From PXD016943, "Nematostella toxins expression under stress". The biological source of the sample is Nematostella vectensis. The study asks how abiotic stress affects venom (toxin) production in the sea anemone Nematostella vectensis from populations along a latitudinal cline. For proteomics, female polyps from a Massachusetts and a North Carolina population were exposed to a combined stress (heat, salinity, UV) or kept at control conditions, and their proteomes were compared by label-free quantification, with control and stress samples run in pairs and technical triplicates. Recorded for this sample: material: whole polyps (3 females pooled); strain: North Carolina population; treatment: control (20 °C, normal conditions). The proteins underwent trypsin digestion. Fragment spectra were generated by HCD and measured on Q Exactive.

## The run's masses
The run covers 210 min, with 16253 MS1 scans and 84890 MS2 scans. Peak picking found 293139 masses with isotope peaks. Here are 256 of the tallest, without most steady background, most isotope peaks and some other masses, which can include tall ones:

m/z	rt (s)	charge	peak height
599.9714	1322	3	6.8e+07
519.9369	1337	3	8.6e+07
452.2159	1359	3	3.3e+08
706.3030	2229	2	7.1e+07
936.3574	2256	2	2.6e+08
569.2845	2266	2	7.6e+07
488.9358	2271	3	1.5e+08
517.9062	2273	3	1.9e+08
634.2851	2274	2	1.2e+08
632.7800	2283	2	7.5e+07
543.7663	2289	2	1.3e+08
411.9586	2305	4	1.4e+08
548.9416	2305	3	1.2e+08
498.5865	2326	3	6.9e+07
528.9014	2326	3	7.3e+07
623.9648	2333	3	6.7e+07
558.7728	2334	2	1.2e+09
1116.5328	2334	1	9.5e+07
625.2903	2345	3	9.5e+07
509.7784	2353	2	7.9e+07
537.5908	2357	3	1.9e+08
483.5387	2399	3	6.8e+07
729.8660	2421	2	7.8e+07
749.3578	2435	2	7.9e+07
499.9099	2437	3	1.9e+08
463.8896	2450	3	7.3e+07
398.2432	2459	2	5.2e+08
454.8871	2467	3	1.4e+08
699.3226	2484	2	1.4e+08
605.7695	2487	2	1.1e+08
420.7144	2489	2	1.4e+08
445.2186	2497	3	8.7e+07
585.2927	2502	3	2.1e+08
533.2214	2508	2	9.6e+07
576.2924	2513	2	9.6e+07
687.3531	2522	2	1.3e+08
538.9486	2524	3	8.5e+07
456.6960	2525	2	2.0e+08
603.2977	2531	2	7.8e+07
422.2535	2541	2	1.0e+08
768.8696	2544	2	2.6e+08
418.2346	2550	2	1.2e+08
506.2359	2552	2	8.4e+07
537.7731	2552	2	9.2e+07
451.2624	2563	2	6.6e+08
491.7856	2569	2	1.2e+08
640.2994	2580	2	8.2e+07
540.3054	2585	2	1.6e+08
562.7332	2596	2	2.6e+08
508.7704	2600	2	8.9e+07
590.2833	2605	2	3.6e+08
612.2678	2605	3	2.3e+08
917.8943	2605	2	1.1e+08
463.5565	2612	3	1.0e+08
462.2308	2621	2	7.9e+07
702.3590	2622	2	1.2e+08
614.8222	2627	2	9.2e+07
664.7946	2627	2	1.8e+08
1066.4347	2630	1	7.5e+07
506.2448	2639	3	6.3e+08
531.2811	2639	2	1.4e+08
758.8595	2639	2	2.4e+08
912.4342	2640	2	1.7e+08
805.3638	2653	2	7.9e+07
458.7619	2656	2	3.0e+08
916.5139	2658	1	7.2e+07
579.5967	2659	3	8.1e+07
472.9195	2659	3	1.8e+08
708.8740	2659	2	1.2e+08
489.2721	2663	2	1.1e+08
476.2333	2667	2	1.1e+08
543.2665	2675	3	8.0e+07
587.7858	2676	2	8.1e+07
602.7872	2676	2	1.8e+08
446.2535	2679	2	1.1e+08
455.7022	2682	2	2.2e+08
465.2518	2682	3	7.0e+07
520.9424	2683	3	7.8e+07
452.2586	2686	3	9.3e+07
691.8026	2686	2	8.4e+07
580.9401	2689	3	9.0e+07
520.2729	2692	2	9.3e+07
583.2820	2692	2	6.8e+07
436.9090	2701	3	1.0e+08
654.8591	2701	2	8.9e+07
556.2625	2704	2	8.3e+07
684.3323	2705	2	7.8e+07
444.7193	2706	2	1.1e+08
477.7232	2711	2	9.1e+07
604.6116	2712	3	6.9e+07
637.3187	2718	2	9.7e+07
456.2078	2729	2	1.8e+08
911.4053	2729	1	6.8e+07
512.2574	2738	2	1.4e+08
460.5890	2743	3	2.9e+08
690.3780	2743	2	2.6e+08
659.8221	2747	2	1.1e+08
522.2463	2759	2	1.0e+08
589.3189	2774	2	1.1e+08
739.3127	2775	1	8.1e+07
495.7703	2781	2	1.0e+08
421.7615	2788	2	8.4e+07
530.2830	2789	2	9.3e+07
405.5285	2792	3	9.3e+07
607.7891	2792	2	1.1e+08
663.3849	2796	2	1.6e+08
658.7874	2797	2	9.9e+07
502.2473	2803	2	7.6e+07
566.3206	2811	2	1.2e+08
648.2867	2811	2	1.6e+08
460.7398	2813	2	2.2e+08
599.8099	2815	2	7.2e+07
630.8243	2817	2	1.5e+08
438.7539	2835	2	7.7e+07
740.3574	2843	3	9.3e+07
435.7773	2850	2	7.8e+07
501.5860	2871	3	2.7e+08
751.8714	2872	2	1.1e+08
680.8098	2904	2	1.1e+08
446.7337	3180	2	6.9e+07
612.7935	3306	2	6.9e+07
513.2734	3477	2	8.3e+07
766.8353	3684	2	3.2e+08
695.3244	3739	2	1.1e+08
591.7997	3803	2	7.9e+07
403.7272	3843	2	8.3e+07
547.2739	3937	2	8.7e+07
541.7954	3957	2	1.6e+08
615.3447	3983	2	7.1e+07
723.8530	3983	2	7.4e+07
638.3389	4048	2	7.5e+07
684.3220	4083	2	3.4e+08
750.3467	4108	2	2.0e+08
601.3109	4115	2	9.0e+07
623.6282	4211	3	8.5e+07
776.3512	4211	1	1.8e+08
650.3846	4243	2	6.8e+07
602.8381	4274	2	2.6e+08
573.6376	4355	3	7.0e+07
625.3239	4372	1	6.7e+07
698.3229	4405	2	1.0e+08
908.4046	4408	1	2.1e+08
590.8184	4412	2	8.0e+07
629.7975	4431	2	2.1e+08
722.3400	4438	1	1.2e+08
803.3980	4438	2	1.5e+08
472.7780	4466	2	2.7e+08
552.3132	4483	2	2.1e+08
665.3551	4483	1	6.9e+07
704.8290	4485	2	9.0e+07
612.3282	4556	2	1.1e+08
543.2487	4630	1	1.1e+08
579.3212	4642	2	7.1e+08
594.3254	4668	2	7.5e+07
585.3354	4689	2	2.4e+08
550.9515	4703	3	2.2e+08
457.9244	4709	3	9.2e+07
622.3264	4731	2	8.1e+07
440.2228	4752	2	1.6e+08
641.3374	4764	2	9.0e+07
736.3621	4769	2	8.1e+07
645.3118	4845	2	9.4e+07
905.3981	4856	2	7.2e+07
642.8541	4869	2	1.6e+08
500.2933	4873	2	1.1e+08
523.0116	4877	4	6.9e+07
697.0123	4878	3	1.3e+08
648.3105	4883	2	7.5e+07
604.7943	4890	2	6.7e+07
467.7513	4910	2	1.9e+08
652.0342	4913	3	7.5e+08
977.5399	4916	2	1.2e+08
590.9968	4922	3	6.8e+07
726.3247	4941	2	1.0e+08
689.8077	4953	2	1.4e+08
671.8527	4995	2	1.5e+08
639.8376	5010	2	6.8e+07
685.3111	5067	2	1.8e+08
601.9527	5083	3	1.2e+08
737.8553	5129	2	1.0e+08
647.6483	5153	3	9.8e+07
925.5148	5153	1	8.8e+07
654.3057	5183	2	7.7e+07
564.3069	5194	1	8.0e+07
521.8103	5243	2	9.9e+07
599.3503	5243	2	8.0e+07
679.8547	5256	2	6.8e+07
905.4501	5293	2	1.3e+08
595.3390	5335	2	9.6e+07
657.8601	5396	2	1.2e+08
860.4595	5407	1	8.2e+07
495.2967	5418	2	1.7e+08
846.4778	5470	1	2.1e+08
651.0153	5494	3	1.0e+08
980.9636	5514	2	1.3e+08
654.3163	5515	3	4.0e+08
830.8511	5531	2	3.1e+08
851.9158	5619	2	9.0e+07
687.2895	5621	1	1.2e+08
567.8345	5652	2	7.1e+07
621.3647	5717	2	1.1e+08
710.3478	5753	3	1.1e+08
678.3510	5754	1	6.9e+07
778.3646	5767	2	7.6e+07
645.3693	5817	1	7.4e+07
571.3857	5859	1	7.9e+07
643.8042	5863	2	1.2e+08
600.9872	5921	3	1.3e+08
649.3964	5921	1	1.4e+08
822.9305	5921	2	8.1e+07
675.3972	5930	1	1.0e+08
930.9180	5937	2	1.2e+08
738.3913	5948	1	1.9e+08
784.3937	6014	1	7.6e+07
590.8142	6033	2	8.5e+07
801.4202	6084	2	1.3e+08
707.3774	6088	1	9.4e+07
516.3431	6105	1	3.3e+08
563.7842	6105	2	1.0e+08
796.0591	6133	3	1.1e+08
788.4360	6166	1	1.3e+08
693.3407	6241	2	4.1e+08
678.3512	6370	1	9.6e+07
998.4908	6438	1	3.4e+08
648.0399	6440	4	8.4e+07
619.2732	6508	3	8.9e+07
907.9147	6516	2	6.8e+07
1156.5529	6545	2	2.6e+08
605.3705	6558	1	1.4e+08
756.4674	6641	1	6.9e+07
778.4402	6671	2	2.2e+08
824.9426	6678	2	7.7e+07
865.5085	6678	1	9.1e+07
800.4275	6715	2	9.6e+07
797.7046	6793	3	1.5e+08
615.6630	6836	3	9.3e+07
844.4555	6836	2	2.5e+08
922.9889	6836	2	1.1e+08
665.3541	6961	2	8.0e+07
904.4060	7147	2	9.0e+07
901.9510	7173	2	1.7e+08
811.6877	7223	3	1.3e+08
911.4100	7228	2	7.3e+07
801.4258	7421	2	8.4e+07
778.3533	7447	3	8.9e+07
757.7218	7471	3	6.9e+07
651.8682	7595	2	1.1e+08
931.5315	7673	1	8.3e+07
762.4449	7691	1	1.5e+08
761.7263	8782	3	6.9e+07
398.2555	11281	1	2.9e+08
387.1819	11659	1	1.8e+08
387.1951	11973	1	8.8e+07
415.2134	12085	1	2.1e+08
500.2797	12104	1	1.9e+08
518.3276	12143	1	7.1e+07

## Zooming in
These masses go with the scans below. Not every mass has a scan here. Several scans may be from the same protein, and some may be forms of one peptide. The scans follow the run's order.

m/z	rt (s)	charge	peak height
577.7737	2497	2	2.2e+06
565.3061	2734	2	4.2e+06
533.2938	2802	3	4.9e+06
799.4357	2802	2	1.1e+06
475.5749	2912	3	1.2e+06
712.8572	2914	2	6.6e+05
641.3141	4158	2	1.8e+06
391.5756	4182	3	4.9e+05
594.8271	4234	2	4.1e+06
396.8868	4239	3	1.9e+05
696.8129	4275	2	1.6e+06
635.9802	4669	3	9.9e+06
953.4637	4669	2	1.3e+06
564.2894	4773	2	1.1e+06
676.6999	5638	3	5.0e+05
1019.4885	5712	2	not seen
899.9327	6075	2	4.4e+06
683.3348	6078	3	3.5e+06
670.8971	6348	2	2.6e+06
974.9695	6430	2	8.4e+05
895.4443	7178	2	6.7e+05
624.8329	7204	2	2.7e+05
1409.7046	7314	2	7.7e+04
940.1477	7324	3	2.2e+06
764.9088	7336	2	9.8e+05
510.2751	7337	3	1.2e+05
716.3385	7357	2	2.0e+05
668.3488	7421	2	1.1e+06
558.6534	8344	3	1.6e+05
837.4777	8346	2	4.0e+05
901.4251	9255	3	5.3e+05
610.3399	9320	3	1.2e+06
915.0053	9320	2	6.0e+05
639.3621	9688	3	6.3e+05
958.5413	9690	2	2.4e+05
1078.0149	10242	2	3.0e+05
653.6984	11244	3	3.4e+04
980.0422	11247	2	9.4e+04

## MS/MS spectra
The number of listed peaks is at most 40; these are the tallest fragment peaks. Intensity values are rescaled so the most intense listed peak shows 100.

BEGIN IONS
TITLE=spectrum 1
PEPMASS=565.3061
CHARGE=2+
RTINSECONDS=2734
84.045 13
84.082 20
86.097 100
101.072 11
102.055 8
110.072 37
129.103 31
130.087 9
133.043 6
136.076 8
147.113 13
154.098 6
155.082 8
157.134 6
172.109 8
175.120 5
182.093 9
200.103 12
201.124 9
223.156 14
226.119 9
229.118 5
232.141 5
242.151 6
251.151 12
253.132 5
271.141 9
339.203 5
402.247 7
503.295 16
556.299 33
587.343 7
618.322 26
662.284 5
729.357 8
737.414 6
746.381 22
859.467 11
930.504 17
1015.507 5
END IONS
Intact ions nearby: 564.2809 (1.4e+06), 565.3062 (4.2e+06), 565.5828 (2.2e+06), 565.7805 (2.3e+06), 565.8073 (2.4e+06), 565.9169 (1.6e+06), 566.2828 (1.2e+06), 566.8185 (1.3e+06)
Best match: IDGANAPELTK at M+1 - 75%
Fragment ions: 86.097 = imm. L/I; 129.103 = y1-H2O+; 84.082 = imm. K-NH3; 84.045 = imm. E-H2O; 147.113 = y1+; 201.124 = a2+; 130.087 = y1-NH3+; 102.055 = imm. E; 587.343 = y5+; 229.118 = b2+; 1015.507 = y10+

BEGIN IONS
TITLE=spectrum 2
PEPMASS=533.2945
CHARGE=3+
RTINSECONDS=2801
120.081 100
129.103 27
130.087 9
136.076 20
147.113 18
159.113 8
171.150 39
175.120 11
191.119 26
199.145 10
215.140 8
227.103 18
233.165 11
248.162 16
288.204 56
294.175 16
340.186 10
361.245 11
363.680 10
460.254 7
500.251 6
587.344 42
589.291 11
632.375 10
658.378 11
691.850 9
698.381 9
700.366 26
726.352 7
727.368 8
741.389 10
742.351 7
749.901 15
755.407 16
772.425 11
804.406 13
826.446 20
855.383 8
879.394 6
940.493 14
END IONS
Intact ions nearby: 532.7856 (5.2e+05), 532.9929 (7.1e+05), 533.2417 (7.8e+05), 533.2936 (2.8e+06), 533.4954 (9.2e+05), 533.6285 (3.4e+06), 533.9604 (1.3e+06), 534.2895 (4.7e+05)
Best match: VVDRIDGANAPELTK - 99%
Fragment ions: 587.344 = y5+; 171.150 = a2+; 129.103 = y1-H2O+; 700.366 = y13++; 826.446 = b8+; 147.113 = y1+; 227.103 = int(PE); 248.162 = y2+; 294.175 = y5++; 755.407 = b7+; 749.901 = y14++; 940.493 = b9+; 361.245 = y3+; 658.378 = y6+; 772.425 = y7+; 199.145 = b2+; 340.186 = int(PEL); 741.389 = y14-NH3++; 691.850 = y13-NH3++; 698.381 = b6+; 130.087 = y1-NH3+; 215.140 = int(LT); 500.251 = int(DRID)

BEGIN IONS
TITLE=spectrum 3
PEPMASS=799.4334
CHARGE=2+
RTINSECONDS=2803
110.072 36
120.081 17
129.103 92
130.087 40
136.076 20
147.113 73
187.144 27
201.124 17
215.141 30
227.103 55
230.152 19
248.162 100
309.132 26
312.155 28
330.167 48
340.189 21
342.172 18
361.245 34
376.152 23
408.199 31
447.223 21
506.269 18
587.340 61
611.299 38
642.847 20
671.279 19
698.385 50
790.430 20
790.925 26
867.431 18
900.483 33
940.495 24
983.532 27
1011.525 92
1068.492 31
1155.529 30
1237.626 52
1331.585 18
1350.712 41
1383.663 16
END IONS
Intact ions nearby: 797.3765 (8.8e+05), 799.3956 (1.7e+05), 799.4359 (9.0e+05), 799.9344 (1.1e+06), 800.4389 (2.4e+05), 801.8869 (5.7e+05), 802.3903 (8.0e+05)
The same neutral mass as scan 2, in a different charge state and at about the same time. Shared peaks include that scan's b6+, b9+, y1+, y2+, y3+ and y5+.
Best match: VVDRIDGANAPELTK - 99%
Fragment ions: 248.162 = y2+; 129.103 = y1-H2O+; 1011.525 = b10+; 147.113 = y1+; 587.340 = y5+; 227.103 = int(PE); 1237.626 = b12+; 698.385 = b6+; 1350.712 = b13+; 130.087 = y1-NH3+; 361.245 = y3+; 900.483 = y9+; 215.141 = int(LT); 187.144 = int(LT-CO); 983.532 = a10+; 790.925 = precursor-NH3++; 940.495 = b9+; 340.189 = int(PEL); 642.847 = y12++; 790.430 = precursor-H2O++; 230.152 = y2-H2O+; 506.269 = b10++

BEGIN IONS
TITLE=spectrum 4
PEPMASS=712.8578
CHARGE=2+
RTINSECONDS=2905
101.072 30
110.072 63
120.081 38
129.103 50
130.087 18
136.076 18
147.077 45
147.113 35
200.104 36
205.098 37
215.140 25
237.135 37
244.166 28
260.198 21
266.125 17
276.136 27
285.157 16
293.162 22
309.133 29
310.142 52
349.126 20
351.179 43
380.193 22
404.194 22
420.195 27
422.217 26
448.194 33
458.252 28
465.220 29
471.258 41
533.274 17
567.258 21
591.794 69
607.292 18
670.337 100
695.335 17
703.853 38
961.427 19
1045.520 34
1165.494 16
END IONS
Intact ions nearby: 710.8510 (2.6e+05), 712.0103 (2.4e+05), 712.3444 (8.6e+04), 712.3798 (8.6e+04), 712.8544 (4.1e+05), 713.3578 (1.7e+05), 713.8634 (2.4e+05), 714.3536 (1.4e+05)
Best match: ELHGNGELEDALK - 90%
Fragment ions: 591.794 = y11++; 110.072 = imm. H; 129.103 = y1-H2O+; 703.853 = precursor-H2O++; 147.113 = y1+; 1045.520 = y10+; 309.133 = int(HGN); 422.217 = int(LHGN); 215.140 = a2+; 380.193 = b3+; 260.198 = y2+; 130.087 = y1-NH3+

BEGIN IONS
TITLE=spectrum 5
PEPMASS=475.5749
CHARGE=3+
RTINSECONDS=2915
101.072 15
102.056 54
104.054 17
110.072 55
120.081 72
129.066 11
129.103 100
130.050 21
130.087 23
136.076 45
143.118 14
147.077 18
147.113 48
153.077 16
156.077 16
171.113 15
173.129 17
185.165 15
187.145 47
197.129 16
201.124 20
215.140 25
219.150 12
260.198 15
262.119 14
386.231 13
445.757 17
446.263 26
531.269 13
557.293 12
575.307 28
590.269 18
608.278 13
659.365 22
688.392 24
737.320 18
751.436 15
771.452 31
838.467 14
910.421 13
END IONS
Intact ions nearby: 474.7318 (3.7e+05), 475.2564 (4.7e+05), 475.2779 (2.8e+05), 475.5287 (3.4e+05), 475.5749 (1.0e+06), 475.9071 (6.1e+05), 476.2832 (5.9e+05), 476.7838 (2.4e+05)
Best match: ELHGNGELEDALK - 99%
Fragment ions: 129.103 = y1-H2O+; 110.072 = imm. H; 102.056 = a1+; 147.113 = y1+; 575.307 = y5+; 446.263 = y4+; 215.140 = a2+; 688.392 = y6+; 130.087 = y1-NH3+; 737.320 = b7+; 590.269 = b6-H2O+; 260.198 = y2+; 608.278 = b6+; 557.293 = y5-H2O+

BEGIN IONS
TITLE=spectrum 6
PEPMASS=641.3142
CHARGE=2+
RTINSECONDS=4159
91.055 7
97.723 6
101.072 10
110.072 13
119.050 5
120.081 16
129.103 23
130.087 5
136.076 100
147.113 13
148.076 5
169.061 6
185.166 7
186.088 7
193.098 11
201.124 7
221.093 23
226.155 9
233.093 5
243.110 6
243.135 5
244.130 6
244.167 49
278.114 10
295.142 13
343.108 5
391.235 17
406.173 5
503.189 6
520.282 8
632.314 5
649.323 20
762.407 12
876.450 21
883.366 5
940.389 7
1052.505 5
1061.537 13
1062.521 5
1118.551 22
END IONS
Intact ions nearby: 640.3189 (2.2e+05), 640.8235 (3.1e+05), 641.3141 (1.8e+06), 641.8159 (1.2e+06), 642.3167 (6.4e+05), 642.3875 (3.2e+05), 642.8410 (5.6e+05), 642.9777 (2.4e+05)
Best match: YGGQNLEEFPK - 99%
Fragment ions: 136.076 = imm. Y; 244.167 = y2+; 221.093 = b2+; 129.103 = y1-H2O+; 1118.551 = y10+; 876.450 = y7+; 649.323 = y5+; 391.235 = y3+; 120.081 = imm. F; 147.113 = y1+; 1061.537 = y9+; 762.407 = y6+; 193.098 = a2+; 101.072 = imm. Q; 278.114 = b3+; 226.155 = y2-H2O+; 520.282 = y4+; 186.088 = int(GQ); 503.189 = b5-NH3+; 243.110 = int(QN); 243.135 = int(LE); 130.087 = y1-NH3+; 406.173 = b4+

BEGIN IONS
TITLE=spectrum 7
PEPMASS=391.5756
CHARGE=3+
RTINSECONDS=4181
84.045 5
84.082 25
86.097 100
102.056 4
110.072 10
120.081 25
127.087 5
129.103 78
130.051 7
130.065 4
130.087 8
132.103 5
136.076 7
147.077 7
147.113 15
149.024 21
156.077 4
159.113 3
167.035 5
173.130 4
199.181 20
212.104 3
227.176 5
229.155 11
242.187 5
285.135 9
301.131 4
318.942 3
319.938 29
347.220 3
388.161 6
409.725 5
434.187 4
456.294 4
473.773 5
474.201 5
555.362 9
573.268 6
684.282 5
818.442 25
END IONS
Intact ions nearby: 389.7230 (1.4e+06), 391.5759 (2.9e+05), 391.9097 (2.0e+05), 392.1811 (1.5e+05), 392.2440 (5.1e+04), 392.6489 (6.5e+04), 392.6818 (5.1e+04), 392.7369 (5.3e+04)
Best match: LLKPNFDVVK - 75%
Fragment ions: 86.097 = imm. L/I; 129.103 = y1-H2O+; 120.081 = imm. F; 818.442 = y7+; 84.082 = imm. K-NH3; 199.181 = a2+; 147.113 = y1+; 229.155 = y2-NH3+; 130.087 = y1-NH3+; 573.268 = int(PNFDV); 227.176 = b2+; 473.773 = y8++; 409.725 = y7++; 242.187 = int(LK); 474.201 = int(PNFD); 173.130 = y3++; 212.104 = int(PN)

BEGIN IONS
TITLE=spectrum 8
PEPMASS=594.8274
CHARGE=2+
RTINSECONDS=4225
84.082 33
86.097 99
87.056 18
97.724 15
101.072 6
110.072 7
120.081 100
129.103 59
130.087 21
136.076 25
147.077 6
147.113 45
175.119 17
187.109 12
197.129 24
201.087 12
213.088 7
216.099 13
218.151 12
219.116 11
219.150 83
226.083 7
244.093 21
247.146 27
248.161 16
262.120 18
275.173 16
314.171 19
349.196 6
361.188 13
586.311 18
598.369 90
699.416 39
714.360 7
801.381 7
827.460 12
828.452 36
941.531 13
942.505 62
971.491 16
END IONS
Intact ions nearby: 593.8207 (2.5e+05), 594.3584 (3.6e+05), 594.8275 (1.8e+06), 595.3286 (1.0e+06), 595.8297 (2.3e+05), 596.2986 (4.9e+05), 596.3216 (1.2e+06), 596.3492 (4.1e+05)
Best match: VFNETPINVR - 99%
Fragment ions: 120.081 = imm. F; 86.097 = imm. L/I; 598.369 = y5+; 219.150 = a2+; 942.505 = y8+; 699.416 = y6+; 828.452 = y7+; 247.146 = b2+; 244.093 = int(NE); 586.311 = precursor-NH3++; 262.120 = int(FN); 87.056 = imm. N; 175.119 = y1+; 216.099 = int(NE-CO); 361.188 = b3+; 226.083 = int(NE-H2O)

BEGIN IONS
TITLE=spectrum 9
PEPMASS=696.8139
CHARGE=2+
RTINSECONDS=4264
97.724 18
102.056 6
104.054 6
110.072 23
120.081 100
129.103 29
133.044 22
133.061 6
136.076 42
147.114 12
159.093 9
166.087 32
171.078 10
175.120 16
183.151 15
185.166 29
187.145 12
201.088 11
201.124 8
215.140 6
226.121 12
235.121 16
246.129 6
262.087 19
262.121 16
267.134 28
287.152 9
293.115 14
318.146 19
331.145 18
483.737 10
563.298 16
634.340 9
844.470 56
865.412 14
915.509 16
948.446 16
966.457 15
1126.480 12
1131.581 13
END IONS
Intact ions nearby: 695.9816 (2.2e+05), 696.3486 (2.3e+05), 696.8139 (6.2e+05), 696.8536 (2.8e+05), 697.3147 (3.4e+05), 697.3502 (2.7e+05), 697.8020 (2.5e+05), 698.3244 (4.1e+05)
Best match: LPEDHSSVTC(cam)TF - 70%
Fragment ions: 120.081 = imm. F; 166.087 = y1+; 267.134 = y2+; 110.072 = imm. H; 133.044 = imm. C(cam); 331.145 = b6-H2O++; 948.446 = b9-H2O+; 966.457 = b9+; 183.151 = a2+; 865.412 = b8+; 1126.480 = b10+; 483.737 = b9++; 102.056 = imm. E

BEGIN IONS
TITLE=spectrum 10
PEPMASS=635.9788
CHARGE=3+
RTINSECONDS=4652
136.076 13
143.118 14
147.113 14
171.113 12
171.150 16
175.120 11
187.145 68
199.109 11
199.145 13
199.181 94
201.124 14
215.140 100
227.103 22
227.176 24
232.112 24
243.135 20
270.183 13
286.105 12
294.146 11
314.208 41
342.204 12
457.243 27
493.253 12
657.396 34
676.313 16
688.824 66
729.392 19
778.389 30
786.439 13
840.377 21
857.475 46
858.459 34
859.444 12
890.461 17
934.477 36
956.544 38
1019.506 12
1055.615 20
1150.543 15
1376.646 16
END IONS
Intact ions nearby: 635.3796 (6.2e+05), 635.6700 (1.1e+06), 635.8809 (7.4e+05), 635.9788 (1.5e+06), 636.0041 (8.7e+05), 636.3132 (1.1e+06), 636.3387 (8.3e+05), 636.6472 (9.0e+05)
Best match: LIDSTPEMESEIEKER - 90%
Fragment ions: 199.181 = a2+; 688.824 = y11++; 314.208 = a3+; 227.176 = b2+; 840.377 = y14++; 890.461 = y7+; 1376.646 = y11+; 1150.543 = y9+; 1019.506 = y8+; 342.204 = b3+; 175.120 = y1+

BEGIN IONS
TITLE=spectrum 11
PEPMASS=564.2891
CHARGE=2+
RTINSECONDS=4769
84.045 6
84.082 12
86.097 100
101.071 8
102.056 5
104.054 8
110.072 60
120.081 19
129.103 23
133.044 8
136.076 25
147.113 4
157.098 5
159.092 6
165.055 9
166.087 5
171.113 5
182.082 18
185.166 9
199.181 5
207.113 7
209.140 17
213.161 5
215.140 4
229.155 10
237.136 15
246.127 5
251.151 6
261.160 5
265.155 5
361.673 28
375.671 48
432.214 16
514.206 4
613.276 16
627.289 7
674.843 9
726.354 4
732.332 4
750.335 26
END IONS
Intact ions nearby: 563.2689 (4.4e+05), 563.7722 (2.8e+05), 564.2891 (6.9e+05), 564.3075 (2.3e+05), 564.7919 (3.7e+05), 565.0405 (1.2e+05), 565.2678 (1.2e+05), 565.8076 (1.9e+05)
Best match: HVFNDHIVF - 98%
Fragment ions: 86.097 = imm. L/I; 110.072 = imm. H; 375.671 = b6++; 750.335 = b6+; 120.081 = imm. F; 209.140 = a2+; 613.276 = b5+; 432.214 = b7++; 237.136 = b2+; 185.166 = int(IV-CO); 251.151 = int(HI); 213.161 = int(IV); 166.087 = y1+; 265.155 = y2+; 726.354 = y6-H2O+; 514.206 = int(FNDH); 732.332 = b6-H2O+

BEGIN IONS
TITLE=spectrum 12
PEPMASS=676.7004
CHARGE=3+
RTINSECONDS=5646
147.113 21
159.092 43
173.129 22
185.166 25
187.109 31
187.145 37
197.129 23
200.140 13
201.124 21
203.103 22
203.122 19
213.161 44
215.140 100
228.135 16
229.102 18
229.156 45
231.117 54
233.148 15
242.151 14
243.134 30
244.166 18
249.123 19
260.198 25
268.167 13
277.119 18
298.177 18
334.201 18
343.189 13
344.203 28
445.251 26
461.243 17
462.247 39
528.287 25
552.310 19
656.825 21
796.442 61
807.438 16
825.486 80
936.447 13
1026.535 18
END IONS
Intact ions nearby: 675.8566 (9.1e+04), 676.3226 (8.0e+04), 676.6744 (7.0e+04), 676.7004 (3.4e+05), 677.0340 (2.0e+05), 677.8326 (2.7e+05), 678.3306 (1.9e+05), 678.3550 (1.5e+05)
Best match: ELATSGELASMLPPKQDLK - 90%
Fragment ions: 215.140 = a2+; 825.486 = y7+; 243.134 = b2+; 260.198 = y2+; 147.113 = y1+; 807.438 = y15++

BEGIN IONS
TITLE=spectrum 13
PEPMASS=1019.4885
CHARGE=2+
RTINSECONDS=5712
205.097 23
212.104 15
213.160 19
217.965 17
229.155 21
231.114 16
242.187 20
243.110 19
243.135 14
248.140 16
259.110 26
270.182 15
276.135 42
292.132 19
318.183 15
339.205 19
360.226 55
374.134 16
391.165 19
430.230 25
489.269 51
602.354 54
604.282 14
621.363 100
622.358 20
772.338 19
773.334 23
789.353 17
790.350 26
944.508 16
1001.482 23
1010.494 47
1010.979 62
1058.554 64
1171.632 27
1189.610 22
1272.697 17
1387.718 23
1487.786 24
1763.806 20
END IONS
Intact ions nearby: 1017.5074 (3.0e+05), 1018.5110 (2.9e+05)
Best match: QFDC(cam)TNTLNDQVLENVK - 99%
Fragment ions: 1058.554 = y9+; 1010.979 = precursor-NH3++; 360.226 = y3+; 602.354 = y5+; 489.269 = y4+; 276.135 = b2+; 1171.632 = y10+; 259.110 = b2-NH3+; 430.230 = int(TNTL); 1487.786 = y13+; 229.155 = y2-NH3+; 391.165 = b3+; 213.160 = int(VL); 1272.697 = y11+; 248.140 = a2+; 944.508 = y8+; 374.134 = b3-NH3+; 243.135 = int(LE)

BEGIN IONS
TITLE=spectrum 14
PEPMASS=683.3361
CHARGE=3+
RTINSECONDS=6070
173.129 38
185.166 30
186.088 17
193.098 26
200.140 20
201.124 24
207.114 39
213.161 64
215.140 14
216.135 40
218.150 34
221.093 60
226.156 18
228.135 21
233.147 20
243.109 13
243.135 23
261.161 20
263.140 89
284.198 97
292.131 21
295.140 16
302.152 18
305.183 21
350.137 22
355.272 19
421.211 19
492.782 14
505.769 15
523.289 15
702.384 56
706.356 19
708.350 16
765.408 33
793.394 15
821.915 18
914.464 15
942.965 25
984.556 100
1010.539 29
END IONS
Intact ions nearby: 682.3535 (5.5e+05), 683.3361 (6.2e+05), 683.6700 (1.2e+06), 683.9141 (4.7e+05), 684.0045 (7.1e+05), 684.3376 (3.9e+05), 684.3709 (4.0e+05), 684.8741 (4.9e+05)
Best match: YGGQNLEEFPKFDFASKA - 90%
Fragment ions: 221.093 = b2+; 218.150 = y2+; 1010.539 = y9+; 193.098 = a2+; 942.965 = y17++; 201.124 = y2-NH3+; 305.183 = y3+; 200.140 = y2-H2O+; 706.356 = int(PKFDFA); 821.915 = y14++; 708.350 = y12++; 914.464 = y16++; 505.769 = y9++; 523.289 = y5+; 243.109 = int(GGQ)

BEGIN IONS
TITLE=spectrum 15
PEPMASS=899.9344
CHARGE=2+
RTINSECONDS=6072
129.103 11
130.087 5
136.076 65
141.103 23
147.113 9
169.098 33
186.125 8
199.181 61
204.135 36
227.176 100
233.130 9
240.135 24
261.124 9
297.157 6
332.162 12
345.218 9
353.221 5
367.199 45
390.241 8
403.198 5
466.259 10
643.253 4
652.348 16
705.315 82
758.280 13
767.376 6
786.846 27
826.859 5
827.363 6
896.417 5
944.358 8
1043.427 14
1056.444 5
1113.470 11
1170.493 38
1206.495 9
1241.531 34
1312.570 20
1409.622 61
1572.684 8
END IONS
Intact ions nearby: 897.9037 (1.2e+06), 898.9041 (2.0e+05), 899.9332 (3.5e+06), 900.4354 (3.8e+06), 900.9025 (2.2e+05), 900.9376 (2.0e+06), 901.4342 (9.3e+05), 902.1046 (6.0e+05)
Best match: ILYPAAGGC(cam)EDWVYGK - 99%
Fragment ions: 227.176 = b2+; 705.315 = y13++; 136.076 = imm. Y; 199.181 = a2+; 1409.622 = y13+; 367.199 = y3+; 1170.493 = y10+; 204.135 = y2+; 1241.531 = y11+; 169.098 = int(PA); 786.846 = y14++; 240.135 = int(PAA); 141.103 = int(PA-CO); 1312.570 = y12+; 652.348 = y5+; 332.162 = int(YPA); 1113.470 = y9+; 129.103 = y1-H2O+; 261.124 = int(YP); 147.113 = y1+; 233.130 = int(YP-CO); 186.125 = y2-H2O+; 390.241 = b3+; 1572.684 = y14+; 297.157 = int(PAAG); 767.376 = y6+; 403.198 = int(YPAA); 1056.444 = y8+; 896.417 = y7+; 130.087 = y1-NH3+

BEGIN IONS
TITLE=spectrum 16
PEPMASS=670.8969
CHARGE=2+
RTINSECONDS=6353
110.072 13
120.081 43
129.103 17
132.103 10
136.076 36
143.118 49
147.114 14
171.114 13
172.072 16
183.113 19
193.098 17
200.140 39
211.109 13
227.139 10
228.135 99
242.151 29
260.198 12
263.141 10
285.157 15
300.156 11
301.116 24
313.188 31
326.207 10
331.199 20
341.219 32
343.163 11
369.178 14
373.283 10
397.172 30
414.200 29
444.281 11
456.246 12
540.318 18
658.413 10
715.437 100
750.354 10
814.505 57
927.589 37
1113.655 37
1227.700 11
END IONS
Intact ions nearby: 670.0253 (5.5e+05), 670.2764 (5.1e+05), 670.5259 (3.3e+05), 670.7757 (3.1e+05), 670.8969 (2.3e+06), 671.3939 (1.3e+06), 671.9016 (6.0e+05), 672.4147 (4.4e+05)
Best match: INGELVGGLDIIK - 99%
Fragment ions: 715.437 = y7+; 228.135 = b2+; 814.505 = y8+; 143.118 = int(GL-CO); 200.140 = a2+; 927.589 = y9+; 1113.655 = y11+; 397.172 = b4-NH3+; 414.200 = b4+; 301.116 = int(NGE); 129.103 = y1-H2O+; 172.072 = int(NG); 285.157 = b3+; 147.114 = y1+; 171.114 = int(GL); 211.109 = b2-NH3+; 260.198 = y2+; 343.163 = int(GGLD); 300.156 = int(GEL); 1227.700 = y12+; 658.413 = y6+; 373.283 = y3+

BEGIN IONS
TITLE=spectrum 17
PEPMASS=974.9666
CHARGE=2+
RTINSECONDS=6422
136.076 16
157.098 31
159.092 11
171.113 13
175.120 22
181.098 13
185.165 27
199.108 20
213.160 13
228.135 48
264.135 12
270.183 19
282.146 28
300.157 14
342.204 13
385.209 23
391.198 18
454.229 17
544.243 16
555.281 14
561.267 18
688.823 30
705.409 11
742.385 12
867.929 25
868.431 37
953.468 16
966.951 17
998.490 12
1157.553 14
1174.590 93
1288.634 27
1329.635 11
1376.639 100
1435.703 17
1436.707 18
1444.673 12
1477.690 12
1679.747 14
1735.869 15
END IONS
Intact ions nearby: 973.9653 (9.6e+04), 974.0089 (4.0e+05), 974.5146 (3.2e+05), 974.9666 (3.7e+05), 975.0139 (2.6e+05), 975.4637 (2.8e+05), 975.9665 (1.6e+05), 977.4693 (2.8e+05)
Best match: (carb)-LIDSTPEMESEIEKER - 35%
Fragment ions: 1376.639 = y11+; 157.098 = b1+; 688.823 = y11++; 385.209 = b3+; 175.120 = y1+; 270.183 = b2+; 454.229 = b4-H2O+; 555.281 = b5-H2O+; 1679.747 = y14+; 1477.690 = y12+

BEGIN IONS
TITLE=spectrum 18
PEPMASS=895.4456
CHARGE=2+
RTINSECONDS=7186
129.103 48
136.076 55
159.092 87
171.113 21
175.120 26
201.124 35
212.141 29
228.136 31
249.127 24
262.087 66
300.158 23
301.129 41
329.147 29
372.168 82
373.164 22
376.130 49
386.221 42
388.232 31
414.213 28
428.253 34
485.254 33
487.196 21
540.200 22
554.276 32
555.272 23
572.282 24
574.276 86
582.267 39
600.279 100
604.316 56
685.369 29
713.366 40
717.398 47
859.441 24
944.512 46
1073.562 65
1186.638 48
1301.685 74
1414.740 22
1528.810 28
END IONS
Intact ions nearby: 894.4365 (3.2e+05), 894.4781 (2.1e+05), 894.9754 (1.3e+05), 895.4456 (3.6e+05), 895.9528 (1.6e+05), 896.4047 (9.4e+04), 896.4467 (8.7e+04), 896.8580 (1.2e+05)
Best match: TC(cam)NLDLENLITDVNR - 99%
Fragment ions: 1301.685 = y11+; 262.087 = b2+; 1073.562 = y9+; 604.316 = y5+; 376.130 = b3+; 1186.638 = y10+; 717.398 = y6+; 944.512 = y8+; 485.254 = y4-H2O+; 388.232 = y3+; 329.147 = int(DVN); 1528.810 = y13+; 175.120 = y1+; 1414.740 = y12+

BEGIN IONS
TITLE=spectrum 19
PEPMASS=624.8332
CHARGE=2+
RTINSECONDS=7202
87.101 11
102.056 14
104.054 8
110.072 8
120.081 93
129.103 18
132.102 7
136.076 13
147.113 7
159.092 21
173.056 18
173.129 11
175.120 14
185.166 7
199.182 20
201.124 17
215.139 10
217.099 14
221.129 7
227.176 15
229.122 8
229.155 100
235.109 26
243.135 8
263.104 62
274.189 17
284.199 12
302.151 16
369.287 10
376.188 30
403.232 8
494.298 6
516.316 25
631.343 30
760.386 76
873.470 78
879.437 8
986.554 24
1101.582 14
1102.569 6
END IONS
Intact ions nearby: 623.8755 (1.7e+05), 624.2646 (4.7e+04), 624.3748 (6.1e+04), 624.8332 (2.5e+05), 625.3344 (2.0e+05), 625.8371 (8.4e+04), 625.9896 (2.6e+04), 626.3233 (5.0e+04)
Best match: FDILEDIEVR - 99%
Fragment ions: 120.081 = imm. F; 873.470 = y7+; 760.386 = y6+; 263.104 = b2+; 631.343 = y5+; 376.188 = b3+; 235.109 = a2+; 516.316 = y4+; 986.554 = y8+; 199.182 = int(IL-CO); 274.189 = y2+; 227.176 = int(IL); 175.120 = y1+; 1101.582 = y9+; 102.056 = imm. E; 215.139 = int(LE-CO); 403.232 = y3+; 243.135 = int(LE)

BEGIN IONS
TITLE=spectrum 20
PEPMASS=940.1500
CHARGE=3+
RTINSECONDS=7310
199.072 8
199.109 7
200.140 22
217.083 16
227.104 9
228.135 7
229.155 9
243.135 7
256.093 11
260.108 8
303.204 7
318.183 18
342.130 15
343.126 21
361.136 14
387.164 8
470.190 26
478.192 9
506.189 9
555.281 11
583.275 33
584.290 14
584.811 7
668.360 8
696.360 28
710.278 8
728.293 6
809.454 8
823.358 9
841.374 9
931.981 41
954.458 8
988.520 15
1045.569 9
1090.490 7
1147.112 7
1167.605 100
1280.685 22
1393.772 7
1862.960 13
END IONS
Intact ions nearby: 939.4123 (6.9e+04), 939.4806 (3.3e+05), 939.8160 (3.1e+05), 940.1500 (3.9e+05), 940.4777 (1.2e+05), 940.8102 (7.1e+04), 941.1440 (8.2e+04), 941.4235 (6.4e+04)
Best match: DTGSYGFLLPEDQIIPTGHETLEGVK at M+2 - 90%
Fragment ions: 1167.605 = y11+; 931.981 = y17++; 583.275 = int(PEDQI); 696.360 = int(PEDQII); 470.190 = int(PEDQ); 1280.685 = y12+; 343.126 = b4-H2O+; 318.183 = int(GFL); 217.083 = b2+; 342.130 = int(PED); 988.520 = y18++; 361.136 = b4+; 1862.960 = y17+; 256.093 = b3-H2O+; 229.155 = y2-NH3+; 841.374 = b8+; 823.358 = b8-H2O+; 506.189 = b5-H2O+; 227.104 = int(PE); 710.278 = b7-H2O+; 199.072 = b2-H2O+; 954.458 = b9+; 303.204 = y3+; 199.109 = int(PT); 243.135 = int(LE); 1147.112 = y21++; 1393.772 = y13+; 728.293 = b7+

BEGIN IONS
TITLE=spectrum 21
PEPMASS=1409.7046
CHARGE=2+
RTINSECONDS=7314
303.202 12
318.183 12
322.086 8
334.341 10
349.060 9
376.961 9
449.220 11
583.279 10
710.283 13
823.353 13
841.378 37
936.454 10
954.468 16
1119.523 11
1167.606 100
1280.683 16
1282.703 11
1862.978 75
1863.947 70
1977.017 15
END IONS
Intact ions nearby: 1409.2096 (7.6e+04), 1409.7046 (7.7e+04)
Best match: DTGSYGFLLPEDQ(deam)IIPTGHETLEGVK at M+1 - 60%
Fragment ions: 1167.606 = y11+; 1863.947 = y17+; 841.378 = b8+; 1280.683 = y12+; 954.468 = b9+; 1977.017 = y18+; 823.353 = b8-H2O+; 710.283 = b7-H2O+; 303.202 = y3+; 318.183 = int(GFL); 936.454 = b9-H2O+

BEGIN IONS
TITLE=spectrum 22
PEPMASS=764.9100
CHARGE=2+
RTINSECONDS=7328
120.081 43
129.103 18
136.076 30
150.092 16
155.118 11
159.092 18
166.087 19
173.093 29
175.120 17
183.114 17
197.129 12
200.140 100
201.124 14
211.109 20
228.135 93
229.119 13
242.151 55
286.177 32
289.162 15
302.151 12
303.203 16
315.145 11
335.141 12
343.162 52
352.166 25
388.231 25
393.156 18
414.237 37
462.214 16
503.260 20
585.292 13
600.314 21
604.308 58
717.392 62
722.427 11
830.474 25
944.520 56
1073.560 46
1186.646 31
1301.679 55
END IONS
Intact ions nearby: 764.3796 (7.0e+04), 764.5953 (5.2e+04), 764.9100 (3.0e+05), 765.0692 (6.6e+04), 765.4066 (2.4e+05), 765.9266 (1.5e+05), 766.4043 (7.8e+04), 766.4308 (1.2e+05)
Against scan 18, the neutral mass is about 261.07 Da lighter. Recurring here: scan 18's y1+, y3+, y5+, y6+, y8+, y9+, y10+ and y11+.
Best match: NLDLENLITDVNR - 99%
Fragment ions: 200.140 = a2+; 228.135 = b2+; 717.392 = y6+; 604.308 = y5+; 944.520 = y8+; 1301.679 = y11+; 343.162 = b3+; 1073.560 = y9+; 1186.646 = y10+; 388.231 = y3+; 830.474 = y7+; 211.109 = b2-NH3+; 503.260 = y4+; 175.120 = y1+; 289.162 = y2+; 201.124 = int(LD-CO); 229.119 = int(LD); 585.292 = b5+

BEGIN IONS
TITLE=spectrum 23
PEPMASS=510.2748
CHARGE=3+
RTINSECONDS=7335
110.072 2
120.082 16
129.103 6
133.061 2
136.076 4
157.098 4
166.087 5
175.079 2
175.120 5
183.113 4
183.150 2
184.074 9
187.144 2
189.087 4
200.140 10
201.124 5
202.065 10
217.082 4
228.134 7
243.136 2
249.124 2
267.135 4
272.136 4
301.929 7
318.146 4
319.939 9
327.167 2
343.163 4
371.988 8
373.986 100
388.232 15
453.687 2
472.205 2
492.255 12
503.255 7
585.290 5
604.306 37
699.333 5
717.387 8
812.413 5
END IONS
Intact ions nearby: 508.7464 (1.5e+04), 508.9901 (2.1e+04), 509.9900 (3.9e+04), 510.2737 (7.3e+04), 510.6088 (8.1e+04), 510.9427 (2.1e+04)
The same neutral mass as scan 22, at another charge and at about the same time. Recurring here: that scan's b2+, b3+, b5+, y1+, y3+, y4+, y5+ and y6+.
Best match: NLDLENLITDVNR - 99%
Fragment ions: 604.306 = y5+; 388.232 = y3+; 200.140 = a2+; 717.387 = y6+; 228.134 = b2+; 503.255 = y4+; 585.290 = b5+; 699.333 = b6+; 175.120 = y1+; 812.413 = b7+; 343.163 = b3+; 272.136 = y2-NH3+; 472.205 = int(DLEN)

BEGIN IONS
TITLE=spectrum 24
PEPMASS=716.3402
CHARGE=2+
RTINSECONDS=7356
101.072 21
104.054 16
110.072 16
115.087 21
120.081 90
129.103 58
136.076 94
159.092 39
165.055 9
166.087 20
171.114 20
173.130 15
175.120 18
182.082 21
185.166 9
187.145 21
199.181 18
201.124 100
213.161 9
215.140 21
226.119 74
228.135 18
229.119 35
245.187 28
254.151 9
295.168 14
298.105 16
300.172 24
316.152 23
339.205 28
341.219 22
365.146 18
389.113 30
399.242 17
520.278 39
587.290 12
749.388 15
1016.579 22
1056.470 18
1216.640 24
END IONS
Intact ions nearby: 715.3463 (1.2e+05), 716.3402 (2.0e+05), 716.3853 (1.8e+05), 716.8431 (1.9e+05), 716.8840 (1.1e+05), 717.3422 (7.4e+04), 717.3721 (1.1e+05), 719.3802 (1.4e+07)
Best match: YSNWPTYPQLY - 75%
Fragment ions: 136.076 = imm. Y; 159.092 = imm. W; 520.278 = y4+; 101.072 = imm. Q; 182.082 = y1+; 365.146 = b3+; 295.168 = y2+

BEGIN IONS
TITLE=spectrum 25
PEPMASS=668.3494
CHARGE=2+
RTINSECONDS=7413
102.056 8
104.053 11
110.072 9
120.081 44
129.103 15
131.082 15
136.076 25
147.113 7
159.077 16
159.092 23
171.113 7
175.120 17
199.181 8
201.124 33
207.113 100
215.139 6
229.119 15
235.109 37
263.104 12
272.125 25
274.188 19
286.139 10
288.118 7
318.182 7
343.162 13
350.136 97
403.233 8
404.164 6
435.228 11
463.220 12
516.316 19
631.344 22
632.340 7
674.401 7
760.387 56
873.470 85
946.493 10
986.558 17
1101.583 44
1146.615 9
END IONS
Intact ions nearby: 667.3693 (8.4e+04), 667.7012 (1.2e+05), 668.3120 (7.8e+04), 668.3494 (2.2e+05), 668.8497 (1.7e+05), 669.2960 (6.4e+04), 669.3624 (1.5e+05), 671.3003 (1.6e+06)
Compared with scan 19, the neutral mass is about 87.03 Da heavier. Shared peaks include that scan's y2+, y3+, y4+, y5+, y6+, y7+, y8+ and y9+. Shifted by that mass: scan 19's b2+ to 350.136 (b3+ here), b3+ to 463.220 (b4+ here).
Best match: SFDILEDIEVR - 99%
Fragment ions: 207.113 = a2+; 350.136 = b3+; 873.470 = y7+; 760.387 = y6+; 1101.583 = y9+; 120.081 = imm. F; 235.109 = b2+; 201.124 = int(DI-CO); 631.344 = y5+; 516.316 = y4+; 274.188 = y2+; 175.120 = y1+; 986.558 = y8+; 229.119 = int(DI); 463.220 = b4+; 263.104 = int(FD); 435.228 = a4+; 403.233 = y3+; 102.056 = imm. E

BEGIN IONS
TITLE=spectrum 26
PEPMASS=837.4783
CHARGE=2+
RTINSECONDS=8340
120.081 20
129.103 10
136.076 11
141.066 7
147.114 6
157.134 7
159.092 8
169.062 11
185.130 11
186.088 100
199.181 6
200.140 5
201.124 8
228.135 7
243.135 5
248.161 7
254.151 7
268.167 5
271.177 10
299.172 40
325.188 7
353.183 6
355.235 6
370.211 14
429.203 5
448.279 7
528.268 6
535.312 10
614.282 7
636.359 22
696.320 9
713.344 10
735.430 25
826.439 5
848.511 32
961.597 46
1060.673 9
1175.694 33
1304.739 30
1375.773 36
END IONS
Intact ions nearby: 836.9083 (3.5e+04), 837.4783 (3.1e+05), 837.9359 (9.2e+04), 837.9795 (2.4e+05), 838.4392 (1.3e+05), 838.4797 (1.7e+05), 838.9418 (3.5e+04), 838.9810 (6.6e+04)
Best match: ANIAEDVIIVTSSLTK - 99%
Fragment ions: 186.088 = b2+; 961.597 = y9+; 299.172 = b3+; 1375.773 = y13+; 1175.694 = y11+; 848.511 = y8+; 1304.739 = y12+; 735.430 = y7+; 636.359 = y6+; 370.211 = b4+; 169.062 = b2-NH3+; 185.130 = int(IA); 535.312 = y5+; 129.103 = y1-H2O+; 271.177 = a3+; 713.344 = b7+; 696.320 = b7-NH3+; 1060.673 = y10+; 201.124 = int(VT); 614.282 = b6+; 448.279 = y4+; 157.134 = int(IA-CO); 248.161 = y2+; 228.135 = int(NI); 147.114 = y1+; 353.183 = b4-NH3+; 826.439 = b8+; 200.140 = int(NI-CO); 429.203 = int(IAED)

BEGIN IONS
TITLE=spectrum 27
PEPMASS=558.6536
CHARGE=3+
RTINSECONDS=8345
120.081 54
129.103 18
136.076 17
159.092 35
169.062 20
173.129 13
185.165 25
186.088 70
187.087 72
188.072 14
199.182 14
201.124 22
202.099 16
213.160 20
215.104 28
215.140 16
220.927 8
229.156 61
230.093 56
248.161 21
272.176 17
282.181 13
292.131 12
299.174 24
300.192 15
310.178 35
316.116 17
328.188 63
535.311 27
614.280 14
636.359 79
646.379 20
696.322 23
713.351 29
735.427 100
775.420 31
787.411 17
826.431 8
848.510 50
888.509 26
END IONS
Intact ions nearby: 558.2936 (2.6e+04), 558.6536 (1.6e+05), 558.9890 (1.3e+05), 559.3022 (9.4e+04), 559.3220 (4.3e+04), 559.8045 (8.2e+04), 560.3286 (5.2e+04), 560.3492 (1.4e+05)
Same neutral mass as scan 26, in a different charge state and at about the same time. The peaks in common include that scan's b6+, b7+, b8+, y2+, y5+, y6+, y7+ and y8+.
Best match: ANIAEDVIIVTSSLTK - 99%
Fragment ions: 735.427 = y7+; 636.359 = y6+; 186.088 = b2+; 328.188 = int(DVI); 848.510 = y8+; 713.351 = b7+; 535.311 = y5+; 299.174 = b3+; 696.322 = b7-NH3+; 248.161 = y2+; 169.062 = b2-NH3+; 129.103 = y1-H2O+; 316.116 = int(AED); 614.280 = b6+; 826.431 = b8+

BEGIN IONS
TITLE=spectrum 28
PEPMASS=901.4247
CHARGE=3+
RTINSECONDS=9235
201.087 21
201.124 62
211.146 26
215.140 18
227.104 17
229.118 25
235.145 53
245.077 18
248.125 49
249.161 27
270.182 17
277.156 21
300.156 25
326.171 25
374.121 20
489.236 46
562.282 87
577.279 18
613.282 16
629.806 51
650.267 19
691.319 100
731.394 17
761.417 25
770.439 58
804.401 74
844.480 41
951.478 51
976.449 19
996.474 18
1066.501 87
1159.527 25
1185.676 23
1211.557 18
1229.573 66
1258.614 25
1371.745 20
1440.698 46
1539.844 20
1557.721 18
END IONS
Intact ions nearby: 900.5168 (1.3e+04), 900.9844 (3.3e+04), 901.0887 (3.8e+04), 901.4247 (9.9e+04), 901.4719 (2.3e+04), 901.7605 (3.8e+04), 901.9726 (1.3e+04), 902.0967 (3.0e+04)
Best match: YLDEEPEVAESPLYDFLENC(cam)LR at M+1 - 90%
Fragment ions: 691.319 = y5+; 562.282 = y4+; 1066.501 = y8+; 804.401 = y6+; 1229.573 = y9+; 951.478 = y7+; 489.236 = int(PLYD); 249.161 = a2+; 300.156 = int(EVA); 326.171 = int(PEV); 277.156 = b2+; 374.121 = int(DEE); 650.267 = b5+; 1211.557 = y9-H2O+; 613.282 = int(PEVAES)

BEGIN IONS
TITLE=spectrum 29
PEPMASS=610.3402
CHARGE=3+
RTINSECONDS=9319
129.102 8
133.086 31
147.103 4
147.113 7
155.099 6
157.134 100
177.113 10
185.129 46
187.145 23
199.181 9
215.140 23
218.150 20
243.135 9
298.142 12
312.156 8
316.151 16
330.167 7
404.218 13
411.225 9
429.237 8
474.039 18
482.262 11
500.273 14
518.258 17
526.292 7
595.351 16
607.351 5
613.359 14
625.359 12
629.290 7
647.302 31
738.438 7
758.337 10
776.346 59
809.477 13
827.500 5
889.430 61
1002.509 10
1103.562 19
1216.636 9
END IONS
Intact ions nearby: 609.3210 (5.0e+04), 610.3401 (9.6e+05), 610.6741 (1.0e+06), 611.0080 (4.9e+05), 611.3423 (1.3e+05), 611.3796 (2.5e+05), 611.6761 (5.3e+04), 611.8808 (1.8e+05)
Best match: AIVDTIITIIEENGEAK - 99%
Fragment ions: 157.134 = a2+; 889.430 = y8+; 776.346 = y7+; 185.129 = b2+; 647.302 = y6+; 187.145 = int(TI-CO); 215.140 = int(TI); 218.150 = y2+; 1103.562 = y10+; 518.258 = y5+; 316.151 = int(VDT); 595.351 = b6-H2O+; 500.273 = b5+; 613.359 = b6+; 404.218 = y4+; 809.477 = b8-H2O+; 298.142 = int(VDT-H2O); 482.262 = b5-H2O+; 1002.509 = y9+; 758.337 = y7-H2O+; 243.135 = int(IE); 1216.636 = y11+; 429.237 = int(IVDT); 129.102 = y1-H2O+; 147.113 = y1+; 330.167 = y3-NH3+; 629.290 = y6-H2O+

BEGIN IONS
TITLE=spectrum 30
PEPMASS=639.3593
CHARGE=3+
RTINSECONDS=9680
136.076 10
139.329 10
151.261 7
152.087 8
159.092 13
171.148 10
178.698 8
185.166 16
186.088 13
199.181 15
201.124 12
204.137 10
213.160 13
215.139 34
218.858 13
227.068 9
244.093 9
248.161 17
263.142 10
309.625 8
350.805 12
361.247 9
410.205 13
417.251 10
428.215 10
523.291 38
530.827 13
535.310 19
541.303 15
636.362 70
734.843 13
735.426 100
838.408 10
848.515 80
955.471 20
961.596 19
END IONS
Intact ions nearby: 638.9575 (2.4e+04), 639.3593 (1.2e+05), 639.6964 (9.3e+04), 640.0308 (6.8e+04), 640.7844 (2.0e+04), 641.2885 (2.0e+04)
Relative to scan 26, the neutral mass is about 242.11 Da heavier. Shared peaks include that scan's y2+, y5+, y6+, y7+, y8+ and y9+. Shifted by that mass: scan 26's b7+ to 955.471 (b9+ here).
Best match: ELANIAEDVIIVTSSLTK - 99%
Fragment ions: 735.426 = y7+; 848.515 = y8+; 636.362 = y6+; 523.291 = b5-H2O+; 215.139 = a2+; 955.471 = b9+; 535.310 = y5+; 961.596 = y9+; 248.161 = y2+; 185.166 = int(VI-CO); 541.303 = b5+; 530.827 = y10++; 410.205 = b4-H2O+; 213.160 = int(VI); 186.088 = int(AN); 201.124 = int(VT); 838.408 = b8-H2O+; 428.215 = b4+; 361.247 = y3+

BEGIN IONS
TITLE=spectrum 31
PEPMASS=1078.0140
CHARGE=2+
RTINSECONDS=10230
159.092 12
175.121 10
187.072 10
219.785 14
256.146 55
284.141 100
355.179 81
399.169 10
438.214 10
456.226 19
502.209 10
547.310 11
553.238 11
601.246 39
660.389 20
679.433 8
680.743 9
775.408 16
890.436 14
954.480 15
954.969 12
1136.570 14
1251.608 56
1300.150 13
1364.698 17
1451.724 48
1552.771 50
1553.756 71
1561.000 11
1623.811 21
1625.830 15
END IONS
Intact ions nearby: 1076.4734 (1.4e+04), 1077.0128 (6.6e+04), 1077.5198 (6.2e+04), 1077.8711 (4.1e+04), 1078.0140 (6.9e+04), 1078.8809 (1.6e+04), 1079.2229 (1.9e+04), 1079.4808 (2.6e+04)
Best match: unknown

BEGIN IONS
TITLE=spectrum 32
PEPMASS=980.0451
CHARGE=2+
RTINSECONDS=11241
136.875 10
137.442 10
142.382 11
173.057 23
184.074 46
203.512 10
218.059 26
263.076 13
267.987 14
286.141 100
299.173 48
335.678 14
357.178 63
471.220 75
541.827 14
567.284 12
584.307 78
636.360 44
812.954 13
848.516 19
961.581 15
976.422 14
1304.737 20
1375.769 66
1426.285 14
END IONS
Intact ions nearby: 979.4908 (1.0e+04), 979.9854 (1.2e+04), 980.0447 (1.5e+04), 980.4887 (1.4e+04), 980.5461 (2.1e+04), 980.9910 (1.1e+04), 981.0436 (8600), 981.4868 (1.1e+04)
Against scan 26, the neutral mass is about 285.13 Da heavier. Shared peaks include scan 26's y6+, y8+, y12+ and y13+. Shifted by that mass: that scan's b2+ to 471.220 (b4+ here), b3+ to 584.307 (b5+ here).
Best match: (carb)-ELANIAEDVIIVTSSLTK - 90%
Fragment ions: 286.141 = b2+; 584.307 = b5+; 471.220 = b4+; 1375.769 = y13+; 357.178 = b3+; 299.173 = int(LAN); 636.360 = y6+; 173.057 = b1+; 1304.737 = y12+; 848.516 = y8+; 567.284 = b5-NH3+

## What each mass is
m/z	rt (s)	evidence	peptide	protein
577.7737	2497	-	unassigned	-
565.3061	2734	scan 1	IDGANAPELTK at M+1 (uncertain)	Thioredoxin domain-containing protein (A7RQK5), if the peptide is right
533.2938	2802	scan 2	VVDRIDGANAPELTK	Thioredoxin domain-containing protein (A7RQK5)
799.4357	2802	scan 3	VVDRIDGANAPELTK	Thioredoxin domain-containing protein (A7RQK5)
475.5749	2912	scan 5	ELHGNGELEDALK	Thioredoxin domain-containing protein (A7RQK5)
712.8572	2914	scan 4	ELHGNGELEDALK	Thioredoxin domain-containing protein (A7RQK5)
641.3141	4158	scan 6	YGGQNLEEFPK	ATP synthase-coupling factor 6, mitochondrial (A7SY16)
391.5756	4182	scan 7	LLKPNFDVVK (uncertain)	Coatomer subunit gamma (A7S6Q5), if the peptide is right
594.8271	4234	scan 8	VFNETPINVR	Coatomer subunit gamma (A7S6Q5)
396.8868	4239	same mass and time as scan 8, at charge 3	VFNETPINVR	Coatomer subunit gamma (A7S6Q5)
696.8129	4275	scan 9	LPEDHSSVTC(cam)TF (uncertain)	Coatomer subunit gamma (A7S6Q5), if the peptide is right
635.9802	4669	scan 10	LIDSTPEMESEIEKER	ATP synthase-coupling factor 6, mitochondrial (A7SY16)
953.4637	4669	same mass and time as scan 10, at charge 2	LIDSTPEMESEIEKER	ATP synthase-coupling factor 6, mitochondrial (A7SY16)
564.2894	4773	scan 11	HVFNDHIVF	Coatomer subunit gamma (A7S6Q5)
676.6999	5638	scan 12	ELATSGELASMLPPKQDLK	Thioredoxin domain-containing protein (A7RQK5)
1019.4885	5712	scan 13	QFDC(cam)TNTLNDQVLENVK	Coatomer subunit gamma (A7S6Q5)
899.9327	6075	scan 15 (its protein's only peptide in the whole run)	ILYPAAGGC(cam)EDWVYGK	Peptidase M14 domain-containing protein (A7SU58) (rests on one peptide)
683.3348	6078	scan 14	YGGQNLEEFPKFDFASKA	ATP synthase-coupling factor 6, mitochondrial (A7SY16)
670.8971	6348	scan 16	INGELVGGLDIIK	Thioredoxin domain-containing protein (A7RQK5)
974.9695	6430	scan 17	(carb)-LIDSTPEMESEIEKER (only a guess)	ATP synthase-coupling factor 6, mitochondrial (A7SY16), if the peptide is right
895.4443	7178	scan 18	TC(cam)NLDLENLITDVNR	Coatomer subunit gamma (A7S6Q5)
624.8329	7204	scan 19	FDILEDIEVR	Thioredoxin domain-containing protein (A7RQK5)
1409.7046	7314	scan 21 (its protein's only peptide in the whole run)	DTGSYGFLLPEDQ(deam)IIPTGHETLEGVK at M+1 (uncertain)	Peptidase M14 domain-containing protein (A7SU58), if the peptide is right (rests on one peptide)
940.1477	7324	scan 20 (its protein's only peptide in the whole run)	DTGSYGFLLPEDQIIPTGHETLEGVK at M+2	Peptidase M14 domain-containing protein (A7SU58) (rests on one peptide)
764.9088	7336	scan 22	NLDLENLITDVNR	Coatomer subunit gamma (A7S6Q5)
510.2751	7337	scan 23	NLDLENLITDVNR	Coatomer subunit gamma (A7S6Q5)
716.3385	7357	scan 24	YSNWPTYPQLY (uncertain)	Thioredoxin domain-containing protein (A7RQK5), if the peptide is right
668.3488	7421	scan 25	SFDILEDIEVR	Thioredoxin domain-containing protein (A7RQK5)
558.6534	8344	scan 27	ANIAEDVIIVTSSLTK	Coatomer subunit gamma (A7S6Q5)
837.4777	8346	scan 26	ANIAEDVIIVTSSLTK	Coatomer subunit gamma (A7S6Q5)
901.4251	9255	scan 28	YLDEEPEVAESPLYDFLENC(cam)LR at M+1	Coatomer subunit gamma (A7S6Q5)
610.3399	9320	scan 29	AIVDTIITIIEENGEAK	Coatomer subunit gamma (A7S6Q5)
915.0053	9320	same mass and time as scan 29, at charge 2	AIVDTIITIIEENGEAK	Coatomer subunit gamma (A7S6Q5)
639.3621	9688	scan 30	ELANIAEDVIIVTSSLTK	Coatomer subunit gamma (A7S6Q5)
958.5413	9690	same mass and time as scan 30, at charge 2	ELANIAEDVIIVTSSLTK	Coatomer subunit gamma (A7S6Q5)
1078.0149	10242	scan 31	unassigned	-
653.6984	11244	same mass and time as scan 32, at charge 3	(carb)-ELANIAEDVIIVTSSLTK	Coatomer subunit gamma (A7S6Q5)
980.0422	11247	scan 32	(carb)-ELANIAEDVIIVTSSLTK	Coatomer subunit gamma (A7S6Q5)

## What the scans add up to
- Scans 2, 3, 4, 5, 12, 16, 19 and 25: 6 peptides of Thioredoxin domain-containing protein (NEMVEDRAFT_v1g89807, A7RQK5). These scans cover residues 64-78, 173-204, 248-258 and 288-300 of its 303 residues. Scans 1 and 24 may belong here too.
- Scans 6, 10 and 14: 3 peptides of ATP synthase-coupling factor 6, mitochondrial (NEMVEDRAFT_v1g248032, A7SY16). These scans cover residues 63-78 and 85-102 of its 102 residues. Scan 17 may belong here too.
- Scans 8, 11, 13, 18, 22, 23, 26, 27, 28, 29, 30 and 32: 9 peptides of Coatomer subunit gamma (NEMVEDRAFT_v1g186367, A7S6Q5). These scans cover residues 33-42, 94-111, 239-260, 324-338, 416-432 and 660-685 of its 881 residues. Scans 7 and 9 may belong here too.
- Scans 15 and 20: 2 peptides of Peptidase M14 domain-containing protein (NEMVEDRAFT_v1g131865, A7SU58). These scans cover residues 13-28 and 41-66 of its 74 residues. Scan 21 may belong here too.